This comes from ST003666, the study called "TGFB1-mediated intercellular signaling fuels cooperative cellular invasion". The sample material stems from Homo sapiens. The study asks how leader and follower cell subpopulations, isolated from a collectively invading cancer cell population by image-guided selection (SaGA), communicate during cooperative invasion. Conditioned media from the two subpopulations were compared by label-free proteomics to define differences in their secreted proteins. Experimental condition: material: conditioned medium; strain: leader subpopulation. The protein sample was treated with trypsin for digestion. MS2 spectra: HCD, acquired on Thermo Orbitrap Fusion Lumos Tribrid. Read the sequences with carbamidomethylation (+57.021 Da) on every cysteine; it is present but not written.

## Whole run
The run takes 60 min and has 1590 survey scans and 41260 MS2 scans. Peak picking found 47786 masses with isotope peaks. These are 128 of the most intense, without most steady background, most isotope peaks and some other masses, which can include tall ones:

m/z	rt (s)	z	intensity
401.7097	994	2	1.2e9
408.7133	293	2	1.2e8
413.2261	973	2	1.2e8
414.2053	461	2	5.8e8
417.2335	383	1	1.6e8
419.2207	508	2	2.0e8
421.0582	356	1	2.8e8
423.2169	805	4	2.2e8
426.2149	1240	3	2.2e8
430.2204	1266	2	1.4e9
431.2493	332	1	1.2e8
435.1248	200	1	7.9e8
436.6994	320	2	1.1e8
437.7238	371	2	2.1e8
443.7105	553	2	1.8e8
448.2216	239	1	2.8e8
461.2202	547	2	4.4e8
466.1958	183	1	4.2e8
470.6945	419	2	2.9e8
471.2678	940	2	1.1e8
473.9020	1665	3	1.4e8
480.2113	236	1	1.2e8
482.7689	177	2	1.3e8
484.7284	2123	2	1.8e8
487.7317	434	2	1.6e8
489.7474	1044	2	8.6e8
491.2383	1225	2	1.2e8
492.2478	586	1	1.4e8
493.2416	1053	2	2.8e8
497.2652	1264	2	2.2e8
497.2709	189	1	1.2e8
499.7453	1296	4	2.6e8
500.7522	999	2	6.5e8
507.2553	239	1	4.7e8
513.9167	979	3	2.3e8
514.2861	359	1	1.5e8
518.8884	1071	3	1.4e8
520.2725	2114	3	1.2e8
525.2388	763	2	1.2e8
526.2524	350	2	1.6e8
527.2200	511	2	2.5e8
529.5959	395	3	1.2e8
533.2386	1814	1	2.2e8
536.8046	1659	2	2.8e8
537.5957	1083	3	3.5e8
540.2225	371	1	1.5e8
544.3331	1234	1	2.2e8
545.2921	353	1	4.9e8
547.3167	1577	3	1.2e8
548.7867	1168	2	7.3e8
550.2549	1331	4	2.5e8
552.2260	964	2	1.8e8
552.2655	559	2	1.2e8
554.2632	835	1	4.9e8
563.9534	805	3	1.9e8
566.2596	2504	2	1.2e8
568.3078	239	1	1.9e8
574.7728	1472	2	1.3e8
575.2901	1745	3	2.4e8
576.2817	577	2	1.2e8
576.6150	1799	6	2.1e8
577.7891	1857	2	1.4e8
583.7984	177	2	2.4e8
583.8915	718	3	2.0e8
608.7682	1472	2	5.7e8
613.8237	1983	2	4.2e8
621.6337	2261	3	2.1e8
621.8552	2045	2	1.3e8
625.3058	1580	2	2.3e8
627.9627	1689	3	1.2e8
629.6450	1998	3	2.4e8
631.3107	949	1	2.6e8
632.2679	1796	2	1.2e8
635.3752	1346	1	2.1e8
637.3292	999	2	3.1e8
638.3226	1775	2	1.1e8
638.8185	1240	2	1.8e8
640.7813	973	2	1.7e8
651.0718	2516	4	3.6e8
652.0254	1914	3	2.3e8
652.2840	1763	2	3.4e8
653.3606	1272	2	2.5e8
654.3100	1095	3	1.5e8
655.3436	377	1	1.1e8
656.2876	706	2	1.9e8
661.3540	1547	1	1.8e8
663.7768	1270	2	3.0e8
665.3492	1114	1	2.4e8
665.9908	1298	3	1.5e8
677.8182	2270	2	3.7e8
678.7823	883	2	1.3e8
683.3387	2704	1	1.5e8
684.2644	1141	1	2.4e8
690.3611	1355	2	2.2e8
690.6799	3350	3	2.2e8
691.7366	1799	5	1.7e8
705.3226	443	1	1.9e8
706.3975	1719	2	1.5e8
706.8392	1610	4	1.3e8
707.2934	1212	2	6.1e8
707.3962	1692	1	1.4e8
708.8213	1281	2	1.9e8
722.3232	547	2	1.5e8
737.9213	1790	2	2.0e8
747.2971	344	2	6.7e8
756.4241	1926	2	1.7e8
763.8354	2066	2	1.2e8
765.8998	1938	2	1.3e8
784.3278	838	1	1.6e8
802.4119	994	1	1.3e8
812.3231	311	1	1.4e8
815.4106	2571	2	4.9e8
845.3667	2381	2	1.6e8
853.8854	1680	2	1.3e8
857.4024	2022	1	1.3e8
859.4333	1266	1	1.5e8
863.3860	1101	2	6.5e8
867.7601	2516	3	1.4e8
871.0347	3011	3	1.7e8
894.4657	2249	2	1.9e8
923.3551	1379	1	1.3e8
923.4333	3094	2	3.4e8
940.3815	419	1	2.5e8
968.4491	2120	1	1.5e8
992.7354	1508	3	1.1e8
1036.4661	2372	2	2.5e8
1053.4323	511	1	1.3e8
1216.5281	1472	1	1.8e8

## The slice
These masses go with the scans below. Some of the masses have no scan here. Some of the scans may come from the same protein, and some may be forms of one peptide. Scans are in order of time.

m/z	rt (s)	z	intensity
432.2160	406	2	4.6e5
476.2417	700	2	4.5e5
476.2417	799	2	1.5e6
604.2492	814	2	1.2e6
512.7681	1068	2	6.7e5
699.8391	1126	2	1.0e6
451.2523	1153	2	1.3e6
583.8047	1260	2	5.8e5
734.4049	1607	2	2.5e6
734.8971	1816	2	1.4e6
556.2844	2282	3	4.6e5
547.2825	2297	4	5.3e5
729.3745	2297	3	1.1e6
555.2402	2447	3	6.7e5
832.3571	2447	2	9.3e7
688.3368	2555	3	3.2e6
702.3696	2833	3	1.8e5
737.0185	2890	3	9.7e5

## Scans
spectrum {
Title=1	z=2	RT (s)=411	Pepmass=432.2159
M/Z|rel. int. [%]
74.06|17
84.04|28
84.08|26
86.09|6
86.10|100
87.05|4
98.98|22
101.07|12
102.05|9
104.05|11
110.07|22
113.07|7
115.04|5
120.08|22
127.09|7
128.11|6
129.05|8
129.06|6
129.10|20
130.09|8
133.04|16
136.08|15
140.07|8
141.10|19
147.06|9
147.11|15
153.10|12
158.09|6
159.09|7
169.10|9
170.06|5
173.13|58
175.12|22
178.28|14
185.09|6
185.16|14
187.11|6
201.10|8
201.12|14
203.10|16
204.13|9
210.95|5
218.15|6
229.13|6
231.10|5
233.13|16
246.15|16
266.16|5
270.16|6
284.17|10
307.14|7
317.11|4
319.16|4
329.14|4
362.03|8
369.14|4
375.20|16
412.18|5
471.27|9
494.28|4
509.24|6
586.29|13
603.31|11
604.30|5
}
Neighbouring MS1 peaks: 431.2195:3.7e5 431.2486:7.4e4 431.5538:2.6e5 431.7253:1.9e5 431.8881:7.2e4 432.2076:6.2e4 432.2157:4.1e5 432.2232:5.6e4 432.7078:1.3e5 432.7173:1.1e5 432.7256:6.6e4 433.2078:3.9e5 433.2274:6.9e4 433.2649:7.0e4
Fragment annotation: 175.12 y1 +R | 246.15 y2 +A | 375.20 y3 +E | 603.31 y5 +ID | 158.09 y1-NH3 | 229.13 y2-NH3 | 586.29 y5-NH3 | 233.13 a2 | 84.04 E-H2O immonium | 86.10 L/I immonium | 102.05 E immonium | 136.08 Y immonium
Possible sequences: {"PYIDEAR": "about even, 55%"}

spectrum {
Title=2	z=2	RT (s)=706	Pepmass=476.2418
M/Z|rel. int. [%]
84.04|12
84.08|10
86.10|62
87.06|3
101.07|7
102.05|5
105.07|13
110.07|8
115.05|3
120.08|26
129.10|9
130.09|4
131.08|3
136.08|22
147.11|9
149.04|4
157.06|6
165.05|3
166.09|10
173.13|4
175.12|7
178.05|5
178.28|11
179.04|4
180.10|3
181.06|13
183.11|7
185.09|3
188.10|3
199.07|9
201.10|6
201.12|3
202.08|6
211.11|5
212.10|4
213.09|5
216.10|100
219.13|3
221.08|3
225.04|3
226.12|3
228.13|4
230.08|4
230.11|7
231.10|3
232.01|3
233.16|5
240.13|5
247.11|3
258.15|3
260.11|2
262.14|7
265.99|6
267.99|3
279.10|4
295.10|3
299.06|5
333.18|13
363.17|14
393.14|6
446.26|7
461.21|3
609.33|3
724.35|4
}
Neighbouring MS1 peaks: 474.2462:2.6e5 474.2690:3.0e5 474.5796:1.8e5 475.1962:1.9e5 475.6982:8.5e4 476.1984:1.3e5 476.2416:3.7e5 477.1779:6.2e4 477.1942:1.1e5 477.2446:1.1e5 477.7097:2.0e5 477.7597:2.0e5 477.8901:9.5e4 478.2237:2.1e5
Fragment annotation: 147.11 y1 +K | 262.14 y2 +D | 333.18 y3 +A | 446.26 y4 +L | 609.33 y5 +Y | 724.35 y6 +D | 228.13 b2 +LN | 129.10 y1-H2O | 130.09 y1-NH3 | 211.11 b2-NH3 | 393.14 int(NDY) | 84.08 K-NH3 immonium | 86.10 L/I immonium | 87.06 N immonium | 136.08 Y immonium
Possible sequences: {"LNDYLADK": "highly likely, 90%"}

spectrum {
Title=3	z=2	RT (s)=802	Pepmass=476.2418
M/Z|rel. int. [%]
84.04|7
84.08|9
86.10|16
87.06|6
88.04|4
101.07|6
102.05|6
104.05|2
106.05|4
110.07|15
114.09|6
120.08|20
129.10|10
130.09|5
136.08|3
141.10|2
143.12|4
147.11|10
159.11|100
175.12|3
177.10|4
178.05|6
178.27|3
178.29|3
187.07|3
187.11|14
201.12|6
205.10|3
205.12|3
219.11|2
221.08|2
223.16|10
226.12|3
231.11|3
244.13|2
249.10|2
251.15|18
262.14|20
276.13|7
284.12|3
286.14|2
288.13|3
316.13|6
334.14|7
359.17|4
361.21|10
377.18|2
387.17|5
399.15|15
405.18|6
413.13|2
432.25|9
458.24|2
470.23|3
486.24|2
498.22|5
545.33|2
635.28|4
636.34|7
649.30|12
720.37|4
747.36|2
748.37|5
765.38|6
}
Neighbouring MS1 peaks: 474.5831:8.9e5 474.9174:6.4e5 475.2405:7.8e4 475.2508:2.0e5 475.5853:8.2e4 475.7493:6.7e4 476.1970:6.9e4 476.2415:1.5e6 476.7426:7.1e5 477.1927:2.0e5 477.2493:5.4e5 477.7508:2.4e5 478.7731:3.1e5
Fragment annotation: 147.11 y1 +K | 262.14 y2 +D | 361.21 y3 +V | 432.25 y4 +A | 636.34 y6 +GF | 765.38 y7 +E | 187.11 b2 +SV | 129.10 y1-H2O | 130.09 y1-NH3 | 244.13 y2-H2O | 747.36 y7-H2O | 159.11 a2 | 177.10 int(GF-CO) | 187.07 int(EG) | 205.10 int(GF) | 219.11 int(FA) | 276.13 int(GFA) | 286.14 int(VEG) | 316.13 int(EGF-H2O) | 334.14 int(EGF) | 405.18 int(EGFA) | 84.04 E-H2O immonium | 84.08 K-NH3 immonium | 88.04 D immonium | 102.05 E immonium | 120.08 F immonium
Possible sequences: {"SVEGFAVDK": "almost certain, 99%"}

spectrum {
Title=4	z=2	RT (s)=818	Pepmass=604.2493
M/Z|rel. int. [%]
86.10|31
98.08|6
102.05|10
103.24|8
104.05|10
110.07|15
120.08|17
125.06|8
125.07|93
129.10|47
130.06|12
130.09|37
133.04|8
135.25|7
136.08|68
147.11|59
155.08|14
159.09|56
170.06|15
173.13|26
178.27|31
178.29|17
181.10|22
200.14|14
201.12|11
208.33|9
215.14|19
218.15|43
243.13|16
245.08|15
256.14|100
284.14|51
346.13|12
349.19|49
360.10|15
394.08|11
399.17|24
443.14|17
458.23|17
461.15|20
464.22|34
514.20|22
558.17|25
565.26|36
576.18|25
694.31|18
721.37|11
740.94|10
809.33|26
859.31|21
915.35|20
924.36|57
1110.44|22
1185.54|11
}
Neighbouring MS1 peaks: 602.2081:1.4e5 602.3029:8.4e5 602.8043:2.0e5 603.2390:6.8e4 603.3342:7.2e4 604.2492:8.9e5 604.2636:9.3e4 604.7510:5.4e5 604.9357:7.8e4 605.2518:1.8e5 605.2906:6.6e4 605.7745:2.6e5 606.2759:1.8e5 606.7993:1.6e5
Fragment annotation: 147.11 y1 +K | 218.15 y2 +A | 349.19 y3 +M | 464.22 y4 +D | 565.26 y5 +T | 694.31 y6 +E | 809.33 y7 +D | 924.36 y8 +D | 1110.44 y9 +W | 284.14 b2 +PW | 399.17 b3 +D | 514.20 b4 +D | 859.31 b7 +ETD | 129.10 y1-H2O | 130.09 y1-NH3 | 200.14 y2-H2O | 201.12 y2-NH3 | 256.14 a2 | 245.08 int(DE) | 346.13 int(DET) | 360.10 int(DDE) | 461.15 int(DDET) | 102.05 E immonium | 104.05 M immonium | 159.09 W immonium
Possible sequences: {"PWDDETDMAK": "almost certain, 99%"}

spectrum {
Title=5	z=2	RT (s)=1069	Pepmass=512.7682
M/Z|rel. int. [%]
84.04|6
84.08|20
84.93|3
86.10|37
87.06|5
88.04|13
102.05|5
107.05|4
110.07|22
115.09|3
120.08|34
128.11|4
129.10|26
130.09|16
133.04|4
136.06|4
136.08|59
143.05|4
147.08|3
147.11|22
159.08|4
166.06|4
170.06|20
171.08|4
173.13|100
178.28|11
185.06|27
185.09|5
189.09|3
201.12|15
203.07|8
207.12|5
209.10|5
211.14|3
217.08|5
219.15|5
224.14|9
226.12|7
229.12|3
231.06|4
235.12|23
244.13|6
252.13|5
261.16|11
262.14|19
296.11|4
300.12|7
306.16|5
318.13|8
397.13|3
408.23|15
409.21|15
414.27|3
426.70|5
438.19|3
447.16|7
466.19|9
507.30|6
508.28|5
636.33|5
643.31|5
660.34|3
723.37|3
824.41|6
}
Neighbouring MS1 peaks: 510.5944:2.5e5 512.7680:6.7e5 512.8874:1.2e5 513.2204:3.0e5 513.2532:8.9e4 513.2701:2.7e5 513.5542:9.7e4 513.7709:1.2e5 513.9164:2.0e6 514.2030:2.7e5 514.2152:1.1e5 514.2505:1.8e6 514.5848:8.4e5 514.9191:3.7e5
Fragment annotation: 147.11 y1 +K | 261.16 y2 +N | 408.23 y3 +F | 507.30 y4 +V | 636.33 y5 +E | 723.37 y6 +S | 824.41 y7 +T | 201.12 b2 +SI | 129.10 y1-H2O | 130.09 y1-NH3 | 244.13 y2-NH3 | 173.13 a2 | 300.12 int(TSE-H2O) | 318.13 int(TSE) | 84.04 E-H2O immonium | 84.08 K-NH3 immonium | 86.10 L/I immonium | 87.06 N immonium | 102.05 E immonium | 120.08 F immonium
Possible sequences: {"SITSEVFNK": "almost certain, 99%"}

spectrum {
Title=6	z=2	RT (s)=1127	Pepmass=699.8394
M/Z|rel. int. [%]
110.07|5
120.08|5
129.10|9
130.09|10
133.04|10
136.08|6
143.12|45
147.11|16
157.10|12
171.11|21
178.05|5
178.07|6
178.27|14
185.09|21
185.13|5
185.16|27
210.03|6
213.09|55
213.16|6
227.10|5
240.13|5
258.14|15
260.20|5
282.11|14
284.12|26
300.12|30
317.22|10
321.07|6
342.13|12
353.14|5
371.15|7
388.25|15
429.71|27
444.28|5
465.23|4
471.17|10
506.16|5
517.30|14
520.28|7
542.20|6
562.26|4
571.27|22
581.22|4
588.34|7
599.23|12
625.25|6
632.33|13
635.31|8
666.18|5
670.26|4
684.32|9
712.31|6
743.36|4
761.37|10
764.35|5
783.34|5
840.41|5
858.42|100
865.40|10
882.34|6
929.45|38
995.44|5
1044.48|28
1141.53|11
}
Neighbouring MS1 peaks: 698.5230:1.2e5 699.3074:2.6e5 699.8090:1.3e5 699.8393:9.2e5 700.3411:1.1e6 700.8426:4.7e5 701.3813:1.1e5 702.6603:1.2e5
Fragment annotation: 147.11 y1 +K | 260.20 y2 +I | 317.22 y3 +G | 388.25 y4 +A | 517.30 y5 +E | 632.33 y6 +D | 761.37 y7 +E | 858.42 y8 +P | 429.71 y8++ | 929.45 y9 +A | 465.23 y9++ | 1044.48 y10 +D | 1141.53 y11 +P | 571.27 y11++ | 171.11 b2 +GL | 258.14 b3 +S | 129.10 y1-H2O | 130.09 y1-NH3 | 743.36 y7-H2O | 840.41 y8-H2O | 562.26 y11-H2O++ | 240.13 b3-H2O | 143.12 a2 | 157.10 int(SP-CO) | 185.09 int(SP) | 213.09 int(PD) | 227.10 int(PE) | 282.11 int(SPD-H2O) | 284.12 int(PDA) | 300.12 int(SPD) | 342.13 int(PED) | 371.15 int(SPDA) | 471.17 int(PEDE) | 542.20 int(PEDEA) | 599.23 int(PEDEAG) | 625.25 int(PDAPED)
Possible sequences: {"GLSPDAPEDEAGIK": "almost certain, 99%"}

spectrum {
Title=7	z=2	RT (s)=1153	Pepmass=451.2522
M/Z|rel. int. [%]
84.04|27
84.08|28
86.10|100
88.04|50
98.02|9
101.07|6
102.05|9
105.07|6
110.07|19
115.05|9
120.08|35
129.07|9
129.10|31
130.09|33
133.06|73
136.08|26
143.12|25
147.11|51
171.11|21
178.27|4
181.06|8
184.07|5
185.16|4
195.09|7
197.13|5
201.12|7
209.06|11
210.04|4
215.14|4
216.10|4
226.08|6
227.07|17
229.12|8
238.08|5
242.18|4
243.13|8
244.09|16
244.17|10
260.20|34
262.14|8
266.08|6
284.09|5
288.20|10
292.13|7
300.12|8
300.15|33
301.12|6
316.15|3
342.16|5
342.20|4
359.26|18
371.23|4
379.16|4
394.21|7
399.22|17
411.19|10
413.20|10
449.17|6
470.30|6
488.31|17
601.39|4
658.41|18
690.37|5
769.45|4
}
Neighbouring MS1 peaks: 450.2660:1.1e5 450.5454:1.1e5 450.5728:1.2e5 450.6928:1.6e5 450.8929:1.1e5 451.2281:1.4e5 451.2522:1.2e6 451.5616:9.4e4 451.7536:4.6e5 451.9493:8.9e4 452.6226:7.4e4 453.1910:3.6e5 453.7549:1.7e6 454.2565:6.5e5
Fragment annotation: 147.11 y1 +K | 260.20 y2 +L | 359.26 y3 +V | 488.31 y4 +E | 601.39 y5 +L | 658.41 y6 +G | 244.09 b2 +DQ | 301.12 b3 +G | 129.10 y1-H2O | 130.09 y1-NH3 | 242.18 y2-H2O | 470.30 y4-H2O | 769.45 y7-NH3 | 226.08 b2-H2O | 227.07 b2-NH3 | 284.09 b3-NH3 | 88.04 a1 | 216.10 a2 | 143.12 int(GL-CO) | 171.11 int(GL) | 201.12 int(EV-CO) | 215.14 int(LE-CO) | 229.12 int(EV) | 243.13 int(LE) | 300.15 int(GLE) | 342.20 int(LEV) | 399.22 int(GLEV) | 84.04 E-H2O immonium | 84.08 K-NH3 immonium | 86.10 L/I immonium | 101.07 Q immonium | 102.05 E immonium
Possible sequences: {"DQGLEVLK": "almost certain, 99%"}

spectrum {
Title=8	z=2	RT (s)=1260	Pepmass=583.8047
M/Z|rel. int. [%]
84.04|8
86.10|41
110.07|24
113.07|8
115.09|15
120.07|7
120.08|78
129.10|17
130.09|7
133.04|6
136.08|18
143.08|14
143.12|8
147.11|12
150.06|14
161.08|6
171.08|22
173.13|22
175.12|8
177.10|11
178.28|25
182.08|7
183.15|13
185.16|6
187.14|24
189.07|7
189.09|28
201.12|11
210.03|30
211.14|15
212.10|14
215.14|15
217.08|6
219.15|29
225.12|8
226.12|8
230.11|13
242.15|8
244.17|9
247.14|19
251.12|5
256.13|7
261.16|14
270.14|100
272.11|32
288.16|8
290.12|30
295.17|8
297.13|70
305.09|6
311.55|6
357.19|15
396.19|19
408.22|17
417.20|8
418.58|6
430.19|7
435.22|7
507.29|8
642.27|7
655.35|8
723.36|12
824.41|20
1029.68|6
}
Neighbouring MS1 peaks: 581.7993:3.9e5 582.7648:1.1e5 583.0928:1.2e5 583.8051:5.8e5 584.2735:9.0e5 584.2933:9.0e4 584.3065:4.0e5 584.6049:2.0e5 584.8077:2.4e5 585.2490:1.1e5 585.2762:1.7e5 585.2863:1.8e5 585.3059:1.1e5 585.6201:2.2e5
Against scan 5, this peptide measures about 142.07 Da heavier. Shared peaks include that scan's y1, y2, y3, y4, y6 and y7.
Fragment annotation: 147.11 y1 +K | 261.16 y2 +N | 408.22 y3 +F | 507.29 y4 +V | 723.36 y6 +SE | 824.41 y7 +T | 143.08 b2 +AA | 230.11 b3 +S | 129.10 y1-H2O | 130.09 y1-NH3 | 212.10 b3-H2O | 115.09 a2 | 417.20 int(TSEV) | 84.04 E-H2O immonium | 86.10 L/I immonium | 120.08 F immonium
Possible sequences: {"AASITSEVFNK": "almost certain, 99%"}

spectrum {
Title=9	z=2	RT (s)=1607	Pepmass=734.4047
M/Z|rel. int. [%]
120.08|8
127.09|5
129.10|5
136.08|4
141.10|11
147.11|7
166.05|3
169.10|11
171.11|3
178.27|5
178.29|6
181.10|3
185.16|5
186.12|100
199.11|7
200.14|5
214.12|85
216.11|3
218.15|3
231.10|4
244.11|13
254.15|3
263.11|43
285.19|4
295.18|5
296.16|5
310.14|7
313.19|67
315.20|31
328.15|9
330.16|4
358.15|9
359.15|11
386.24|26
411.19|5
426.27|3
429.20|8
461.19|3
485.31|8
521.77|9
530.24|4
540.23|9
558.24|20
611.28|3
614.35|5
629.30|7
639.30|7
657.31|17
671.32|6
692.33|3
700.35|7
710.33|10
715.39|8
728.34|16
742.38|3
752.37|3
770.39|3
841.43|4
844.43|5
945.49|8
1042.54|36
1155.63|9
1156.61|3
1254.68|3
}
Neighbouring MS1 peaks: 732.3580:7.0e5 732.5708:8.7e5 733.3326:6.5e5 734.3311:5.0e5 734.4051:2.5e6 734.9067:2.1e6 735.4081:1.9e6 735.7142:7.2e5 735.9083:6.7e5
Fragment annotation: 147.11 y1 +K | 218.15 y2 +A | 315.20 y3 +P | 386.24 y4 +A | 485.31 y5 +V | 614.35 y6 +E | 715.39 y7 +T | 844.43 y8 +E | 945.49 y9 +T | 1042.54 y10 +P | 521.77 y10++ | 1155.63 y11 +L | 214.12 b2 +NV | 313.19 b3 +V | 426.27 b4 +L | 129.10 y1-H2O | 200.14 y2-H2O | 295.18 b3-H2O | 296.16 b3-NH3 | 186.12 a2 | 285.19 a3 | 141.10 int(AP-CO) | 169.10 int(AP) | 171.11 int(VA) | 181.10 int(PT-H2O) | 199.11 int(PT) | 231.10 int(TE) | 310.14 int(PTE-H2O) | 328.15 int(PTE) | 429.20 int(PTET) | 461.19 int(TETE) | 558.24 int(PTETE) | 657.31 int(PTETEV)
Possible sequences: {"NVVLPTETEVAPAK": "almost certain, 99%"}

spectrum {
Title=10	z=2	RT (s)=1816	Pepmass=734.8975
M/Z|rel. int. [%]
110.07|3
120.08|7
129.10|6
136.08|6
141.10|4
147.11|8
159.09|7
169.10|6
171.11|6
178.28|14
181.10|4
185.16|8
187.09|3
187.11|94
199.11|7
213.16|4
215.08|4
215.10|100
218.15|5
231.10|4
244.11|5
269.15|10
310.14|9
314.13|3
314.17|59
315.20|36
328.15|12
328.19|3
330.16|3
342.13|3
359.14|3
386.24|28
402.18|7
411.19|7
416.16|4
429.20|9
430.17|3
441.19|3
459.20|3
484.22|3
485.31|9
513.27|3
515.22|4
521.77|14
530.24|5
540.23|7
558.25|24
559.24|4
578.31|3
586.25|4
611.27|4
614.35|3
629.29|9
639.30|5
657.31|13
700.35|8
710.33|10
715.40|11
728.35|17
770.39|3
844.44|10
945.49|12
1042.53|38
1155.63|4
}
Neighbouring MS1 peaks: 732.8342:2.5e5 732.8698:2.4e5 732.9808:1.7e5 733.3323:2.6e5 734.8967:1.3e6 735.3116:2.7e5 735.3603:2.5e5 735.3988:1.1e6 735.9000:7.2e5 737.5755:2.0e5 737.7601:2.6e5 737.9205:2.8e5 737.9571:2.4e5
Against scan 9, this peptide measures about 0.99 Da heavier. Recurring here: scan 9's y5, y6, y7, y8, y9, y10, y10++ and y11. Moved by the same mass: that scan's b2 to 215.10, b3 to 314.17.
Fragment annotation: 147.11 y1 +K | 218.15 y2 +A | 315.20 y3 +P | 386.24 y4 +A | 485.31 y5 +V | 614.35 y6 +E | 715.40 y7 +T | 844.44 y8 +E | 945.49 y9 +T | 1042.53 y10 +P | 521.77 y10++ | 1155.63 y11 +L | 578.31 y11++ | 215.10 b2 +N(deam)V | 314.17 b3 +V | 129.10 y1-H2O | 513.27 y10-NH3++ | 187.11 a2 | 141.10 int(AP-CO) | 169.10 int(AP) | 171.11 int(VA) | 181.10 int(PT-H2O) | 185.16 int(VL-CO) | 199.11 int(PT) | 213.16 int(VL) | 231.10 int(TE) | 310.14 int(PTE-H2O) | 328.15 int(PTE) | 330.16 int(TEV) | 429.20 int(PTET) | 657.31 int(PTETEV)
Possible sequences: {"N(deam)VVLPTETEVAPAK": "almost certain, 98%"}

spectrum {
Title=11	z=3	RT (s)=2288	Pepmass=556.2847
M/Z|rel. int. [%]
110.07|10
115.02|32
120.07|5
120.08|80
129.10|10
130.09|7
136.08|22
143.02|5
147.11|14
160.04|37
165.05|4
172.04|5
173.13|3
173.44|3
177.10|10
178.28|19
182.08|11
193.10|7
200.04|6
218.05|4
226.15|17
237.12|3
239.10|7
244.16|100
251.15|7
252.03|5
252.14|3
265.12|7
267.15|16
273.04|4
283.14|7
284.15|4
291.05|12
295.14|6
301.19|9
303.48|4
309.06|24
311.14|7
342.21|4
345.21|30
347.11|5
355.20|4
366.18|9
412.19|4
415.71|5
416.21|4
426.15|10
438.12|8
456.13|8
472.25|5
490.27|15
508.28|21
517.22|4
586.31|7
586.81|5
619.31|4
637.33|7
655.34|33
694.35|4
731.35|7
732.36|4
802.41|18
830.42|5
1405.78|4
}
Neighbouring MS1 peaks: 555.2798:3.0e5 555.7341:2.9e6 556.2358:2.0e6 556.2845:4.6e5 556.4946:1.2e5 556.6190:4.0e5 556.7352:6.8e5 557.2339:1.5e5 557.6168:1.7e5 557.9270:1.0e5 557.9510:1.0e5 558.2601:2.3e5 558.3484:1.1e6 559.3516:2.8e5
Fragment annotation: 182.08 y1 +Y | 239.10 y2 +G | 251.15 b2 +LH | 366.18 b3 +D | 731.35 b6 +VEH | 830.42 b7 +V | 415.71 b7++ | 472.25 b8++ +L | 586.31 b10++ +ID | 655.34 b12-H2O++ | 802.41 a7 | 110.07 H immonium | 136.08 Y immonium
Possible sequences: {"LHDVEHVLIDVGTGY": "almost certain, 99%"}

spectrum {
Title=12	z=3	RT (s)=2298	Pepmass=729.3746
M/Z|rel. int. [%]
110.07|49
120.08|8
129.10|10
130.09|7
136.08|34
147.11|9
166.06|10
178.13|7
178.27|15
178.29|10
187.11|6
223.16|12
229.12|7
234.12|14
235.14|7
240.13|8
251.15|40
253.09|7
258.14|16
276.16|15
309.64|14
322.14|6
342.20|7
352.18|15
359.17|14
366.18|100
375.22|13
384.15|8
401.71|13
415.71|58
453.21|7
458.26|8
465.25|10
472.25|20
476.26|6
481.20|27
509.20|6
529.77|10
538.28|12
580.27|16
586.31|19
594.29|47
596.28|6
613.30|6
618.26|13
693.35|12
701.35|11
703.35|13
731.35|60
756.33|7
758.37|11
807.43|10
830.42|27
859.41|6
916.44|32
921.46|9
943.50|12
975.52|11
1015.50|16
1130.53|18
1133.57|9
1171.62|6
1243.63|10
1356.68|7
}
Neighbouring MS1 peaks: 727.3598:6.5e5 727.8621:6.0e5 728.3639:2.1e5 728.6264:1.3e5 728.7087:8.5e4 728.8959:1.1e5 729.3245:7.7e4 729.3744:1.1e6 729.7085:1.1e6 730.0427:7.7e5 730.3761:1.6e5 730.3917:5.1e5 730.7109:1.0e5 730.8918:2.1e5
Relative to scan 11, the neutral mass is about 519.27 Da heavier. The peaks in common include scan 11's b2, b3, b6, b7, b7++, b8++ and b10++. Shifted by that mass: that scan's y1 to 701.35 (y5 here), y2 to 758.37 (y6 here).
Fragment annotation: 147.11 y1 +K | 276.16 y2 +E | 375.22 y3 +V | 538.28 y4 +Y | 701.35 y5 +Y | 758.37 y6 +G | 859.41 y7 +T | 916.44 y8 +G | 1015.50 y9 +V | 1130.53 y10 +D | 1243.63 y11 +I | 251.15 b2 +LH | 366.18 b3 +D | 465.25 b4 +V | 594.29 b5 +E | 731.35 b6 +H | 830.42 b7 +V | 415.71 b7++ | 943.50 b8 +L | 472.25 b8++ | 1171.62 b10 +ID | 586.31 b10++ | 129.10 y1-H2O | 130.09 y1-NH3 | 258.14 y2-H2O | 613.30 y11-H2O++ | 223.16 a2 | 703.35 a6 | 229.12 int(VE) | 253.09 int(HD) | 322.14 int(TGY) | 342.20 int(LID) | 384.15 int(GYY) | 481.20 int(HDVE) | 110.07 H immonium | 136.08 Y immonium
Possible sequences: {"LHDVEHVLIDVGTGYYVEK": "almost certain, 99%"}

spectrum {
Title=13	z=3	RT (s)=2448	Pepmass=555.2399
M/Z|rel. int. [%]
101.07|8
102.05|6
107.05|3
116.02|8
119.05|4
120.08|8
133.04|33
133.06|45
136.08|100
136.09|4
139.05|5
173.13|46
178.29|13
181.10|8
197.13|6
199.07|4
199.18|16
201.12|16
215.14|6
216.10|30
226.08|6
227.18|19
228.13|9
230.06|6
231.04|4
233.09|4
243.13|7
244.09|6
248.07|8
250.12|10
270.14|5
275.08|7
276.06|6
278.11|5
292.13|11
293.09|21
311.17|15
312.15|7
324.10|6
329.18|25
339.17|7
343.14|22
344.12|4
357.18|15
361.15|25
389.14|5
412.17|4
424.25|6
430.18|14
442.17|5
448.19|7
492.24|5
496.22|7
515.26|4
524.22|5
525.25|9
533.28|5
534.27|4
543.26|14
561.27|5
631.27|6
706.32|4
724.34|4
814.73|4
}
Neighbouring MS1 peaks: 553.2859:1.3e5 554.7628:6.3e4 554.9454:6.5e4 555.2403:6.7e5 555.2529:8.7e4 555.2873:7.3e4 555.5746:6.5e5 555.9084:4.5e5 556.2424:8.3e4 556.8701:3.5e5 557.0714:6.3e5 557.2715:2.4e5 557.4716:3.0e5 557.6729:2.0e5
Fragment annotation: 133.06 y1 +N | 293.09 y2 +C | 201.12 b2 +SI | 361.15 b3 +C | 448.19 b4 +S | 561.27 b5 +L | 724.34 b6 +Y | 275.08 y2-H2O | 276.06 y2-NH3 | 343.14 b3-H2O | 430.18 b4-H2O | 543.26 b5-H2O | 706.32 b6-H2O | 173.13 a2 | 533.28 a5 | 215.14 int(LE-CO) | 216.10 int(EN-CO) | 226.08 int(EN-H2O) | 230.06 int(CS-H2O) | 243.13 int(LE) | 244.09 int(EN) | 248.07 int(CS) | 250.12 int(NY-CO) | 278.11 int(NY) | 292.13 int(YQ) | 324.10 int(YC) | 339.17 int(LEN-H2O) | 357.18 int(LEN) | 492.24 int(SLYQ) | 524.22 int(CSLY) | 101.07 Q immonium | 102.05 E immonium | 133.04 C(cam) immonium | 136.08 Y immonium
Possible sequences: {"SICSLYQLENYCN": "almost certain, 99%"}

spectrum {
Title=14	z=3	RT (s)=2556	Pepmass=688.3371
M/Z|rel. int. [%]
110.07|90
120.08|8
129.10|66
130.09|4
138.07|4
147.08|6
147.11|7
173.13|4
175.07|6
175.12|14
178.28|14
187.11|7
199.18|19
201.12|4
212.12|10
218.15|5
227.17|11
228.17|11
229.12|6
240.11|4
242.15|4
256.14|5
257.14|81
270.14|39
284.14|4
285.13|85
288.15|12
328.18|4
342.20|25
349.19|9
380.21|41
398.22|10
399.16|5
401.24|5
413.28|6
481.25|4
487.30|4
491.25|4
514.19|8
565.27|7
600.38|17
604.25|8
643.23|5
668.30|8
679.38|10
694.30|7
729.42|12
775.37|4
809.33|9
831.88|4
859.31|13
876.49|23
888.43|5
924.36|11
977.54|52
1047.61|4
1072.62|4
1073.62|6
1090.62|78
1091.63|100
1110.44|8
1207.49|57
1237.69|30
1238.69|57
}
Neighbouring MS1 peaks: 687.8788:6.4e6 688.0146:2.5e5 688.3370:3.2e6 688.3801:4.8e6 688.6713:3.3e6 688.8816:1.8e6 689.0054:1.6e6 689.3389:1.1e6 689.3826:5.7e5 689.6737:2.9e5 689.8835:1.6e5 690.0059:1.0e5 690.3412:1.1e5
Relative to scan 4, the neutral mass is about 855.51 Da heavier. The peaks in common include scan 4's y1, y2, y3, y5, y6, y7, y8 and y9.
Fragment annotation: 147.11 y1 +K | 218.15 y2 +A | 349.19 y3 +M | 565.27 y5 +TD | 694.30 y6 +E | 809.33 y7 +D | 924.36 y8 +D | 1110.44 y9 +W | 1207.49 y10 +P | 604.25 y10++ | 668.30 y11++ +K | 831.88 y14++ +LDV | 888.43 y15++ +L | 175.07 b2 +SS | 288.15 b3 +I | 401.24 b4 +L | 129.10 y1-H2O | 130.09 y1-NH3 | 201.12 y2-NH3 | 270.14 b3-H2O | 147.08 a2
Possible sequences: {"SSILLDVKPWDDETDMAK": "almost certain, 99%"}

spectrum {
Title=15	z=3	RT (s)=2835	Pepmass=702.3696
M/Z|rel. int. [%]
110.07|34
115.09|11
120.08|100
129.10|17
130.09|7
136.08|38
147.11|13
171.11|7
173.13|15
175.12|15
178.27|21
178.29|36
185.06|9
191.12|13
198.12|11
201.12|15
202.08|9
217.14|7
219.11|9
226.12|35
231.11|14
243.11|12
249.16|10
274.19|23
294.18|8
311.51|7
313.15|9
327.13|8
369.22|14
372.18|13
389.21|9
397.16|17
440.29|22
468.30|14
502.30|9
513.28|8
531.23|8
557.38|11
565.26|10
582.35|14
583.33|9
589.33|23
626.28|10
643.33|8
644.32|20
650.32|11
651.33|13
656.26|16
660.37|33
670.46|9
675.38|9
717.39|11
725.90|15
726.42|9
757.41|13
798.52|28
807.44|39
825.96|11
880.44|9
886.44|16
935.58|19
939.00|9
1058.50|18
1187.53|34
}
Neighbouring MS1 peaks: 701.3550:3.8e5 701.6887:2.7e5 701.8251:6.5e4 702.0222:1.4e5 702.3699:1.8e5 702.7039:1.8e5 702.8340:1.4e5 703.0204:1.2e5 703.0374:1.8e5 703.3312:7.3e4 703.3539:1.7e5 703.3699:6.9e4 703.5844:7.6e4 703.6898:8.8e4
Fragment annotation: 175.12 y1 +R | 557.38 y5 | 670.46 y6 +L | 798.52 y7 +Q | 935.58 y8 +H | 582.35 y10++ +DL | 675.38 y12++ +AD | 725.90 y13++ +T | 825.96 y15++ +SI | 327.13 b3 +NDP | 717.39 y13-NH3++ | 202.08 a2 | 110.07 H immonium
Possible sequences: {"NDPQSITADDLHQLLVVAR": "almost certain, 99%"}
Likely interfering peptide: YVLHMIEDGEIFASINQK (3+, m/z 703.02): 147.11 y1 | 389.21 y3 | 513.28 b4 | 589.33 y5 | 644.32 b5 | 660.37 y6 | 757.41 b6 | 886.44 b7 | 1058.50 b9 | 1187.53 b10

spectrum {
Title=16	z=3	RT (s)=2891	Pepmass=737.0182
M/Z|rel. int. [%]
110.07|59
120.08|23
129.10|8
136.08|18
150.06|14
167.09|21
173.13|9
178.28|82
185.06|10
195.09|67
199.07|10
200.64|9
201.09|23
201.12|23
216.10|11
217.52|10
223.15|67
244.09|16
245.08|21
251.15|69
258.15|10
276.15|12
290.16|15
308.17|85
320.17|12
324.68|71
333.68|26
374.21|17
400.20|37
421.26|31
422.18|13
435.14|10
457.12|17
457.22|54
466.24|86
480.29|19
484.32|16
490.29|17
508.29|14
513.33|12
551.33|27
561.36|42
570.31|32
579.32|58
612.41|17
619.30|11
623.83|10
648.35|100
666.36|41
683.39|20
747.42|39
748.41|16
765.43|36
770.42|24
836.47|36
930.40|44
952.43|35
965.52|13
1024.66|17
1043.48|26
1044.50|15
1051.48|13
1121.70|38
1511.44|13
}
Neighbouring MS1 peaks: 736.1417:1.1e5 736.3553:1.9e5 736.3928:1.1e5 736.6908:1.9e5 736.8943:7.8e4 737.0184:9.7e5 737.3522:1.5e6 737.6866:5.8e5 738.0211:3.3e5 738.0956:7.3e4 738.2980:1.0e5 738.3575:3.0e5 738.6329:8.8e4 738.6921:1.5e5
Fragment annotation: 150.06 y1 +M | 400.20 y3 +HL | 457.22 y4 +G | 570.31 y5 +L | 683.39 y6 +L | 770.42 y7 +S | 251.15 b2 +HI | 466.24 b4 +SQ | 579.32 b5 +I | 290.16 b5++ | 666.36 b6 +S | 333.68 b6++ | 765.43 b7 +V | 836.47 b8 +A | 965.52 b9 +E | 320.17 b3-H2O | 648.35 b6-H2O | 324.68 b6-H2O++ | 747.42 b7-H2O | 748.41 b7-NH3 | 374.21 b7-H2O++ | 223.15 a2 | 551.33 a5 | 167.09 int(GH-CO) | 173.13 int(IS-CO) | 195.09 int(GH) | 201.09 int(AE) | 201.12 int(IS) | 216.10 int(SQ) | 245.08 int(ED) | 258.15 int(SVA) | 308.17 int(LGH) | 421.26 int(LLGH) | 110.07 H immonium
Possible sequences: {"HISQISVAEDDDESLLGHLM": "almost certain, 99%"}

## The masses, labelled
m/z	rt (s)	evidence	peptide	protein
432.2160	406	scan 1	PYIDEAR (uncertain)	CMBL, if the peptide is right
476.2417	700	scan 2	LNDYLADK	EEF1B2
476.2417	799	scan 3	SVEGFAVDK	NPEPPS
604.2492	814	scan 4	PWDDETDMAK	EEF1B2
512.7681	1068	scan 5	SITSEVFNK	SUPT16H
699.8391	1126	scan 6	GLSPDAPEDEAGIK	LYPLA2
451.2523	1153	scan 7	DQGLEVLK	MBTPS1
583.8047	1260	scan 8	AASITSEVFNK	SUPT16H
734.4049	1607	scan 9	NVVLPTETEVAPAK	MAP4
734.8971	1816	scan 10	N(deam)VVLPTETEVAPAK	MAP4
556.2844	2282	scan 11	LHDVEHVLIDVGTGY	PFDN5
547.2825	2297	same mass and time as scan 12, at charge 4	LHDVEHVLIDVGTGYYVEK	PFDN5
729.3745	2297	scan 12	LHDVEHVLIDVGTGYYVEK	PFDN5
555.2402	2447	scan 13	SICSLYQLENYCN	INS
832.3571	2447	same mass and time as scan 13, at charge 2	SICSLYQLENYCN	INS
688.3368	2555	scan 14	SSILLDVKPWDDETDMAK	EEF1B2
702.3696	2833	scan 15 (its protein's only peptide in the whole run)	NDPQSITADDLHQLLVVAR	MCMBP (rests on one peptide)
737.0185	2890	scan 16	HISQISVAEDDDESLLGHLM	HINT1

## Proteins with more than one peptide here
- Scans 2, 4 and 14: 3 peptides of Elongation factor 1-beta (EEF1B2, P24534). These scans cover residues 15-22 and 140-157 of its 225 residues.
- Scans 5 and 8: 2 peptides of FACT complex subunit SPT16 (SUPT16H, Q9Y5B9). These scans cover residues 186-196 of its 1047 residues.
- Scans 11 and 12: 2 peptides of Prefoldin subunit 5 (PFDN5, Q99471). These scans cover residues 76-94 of its 154 residues.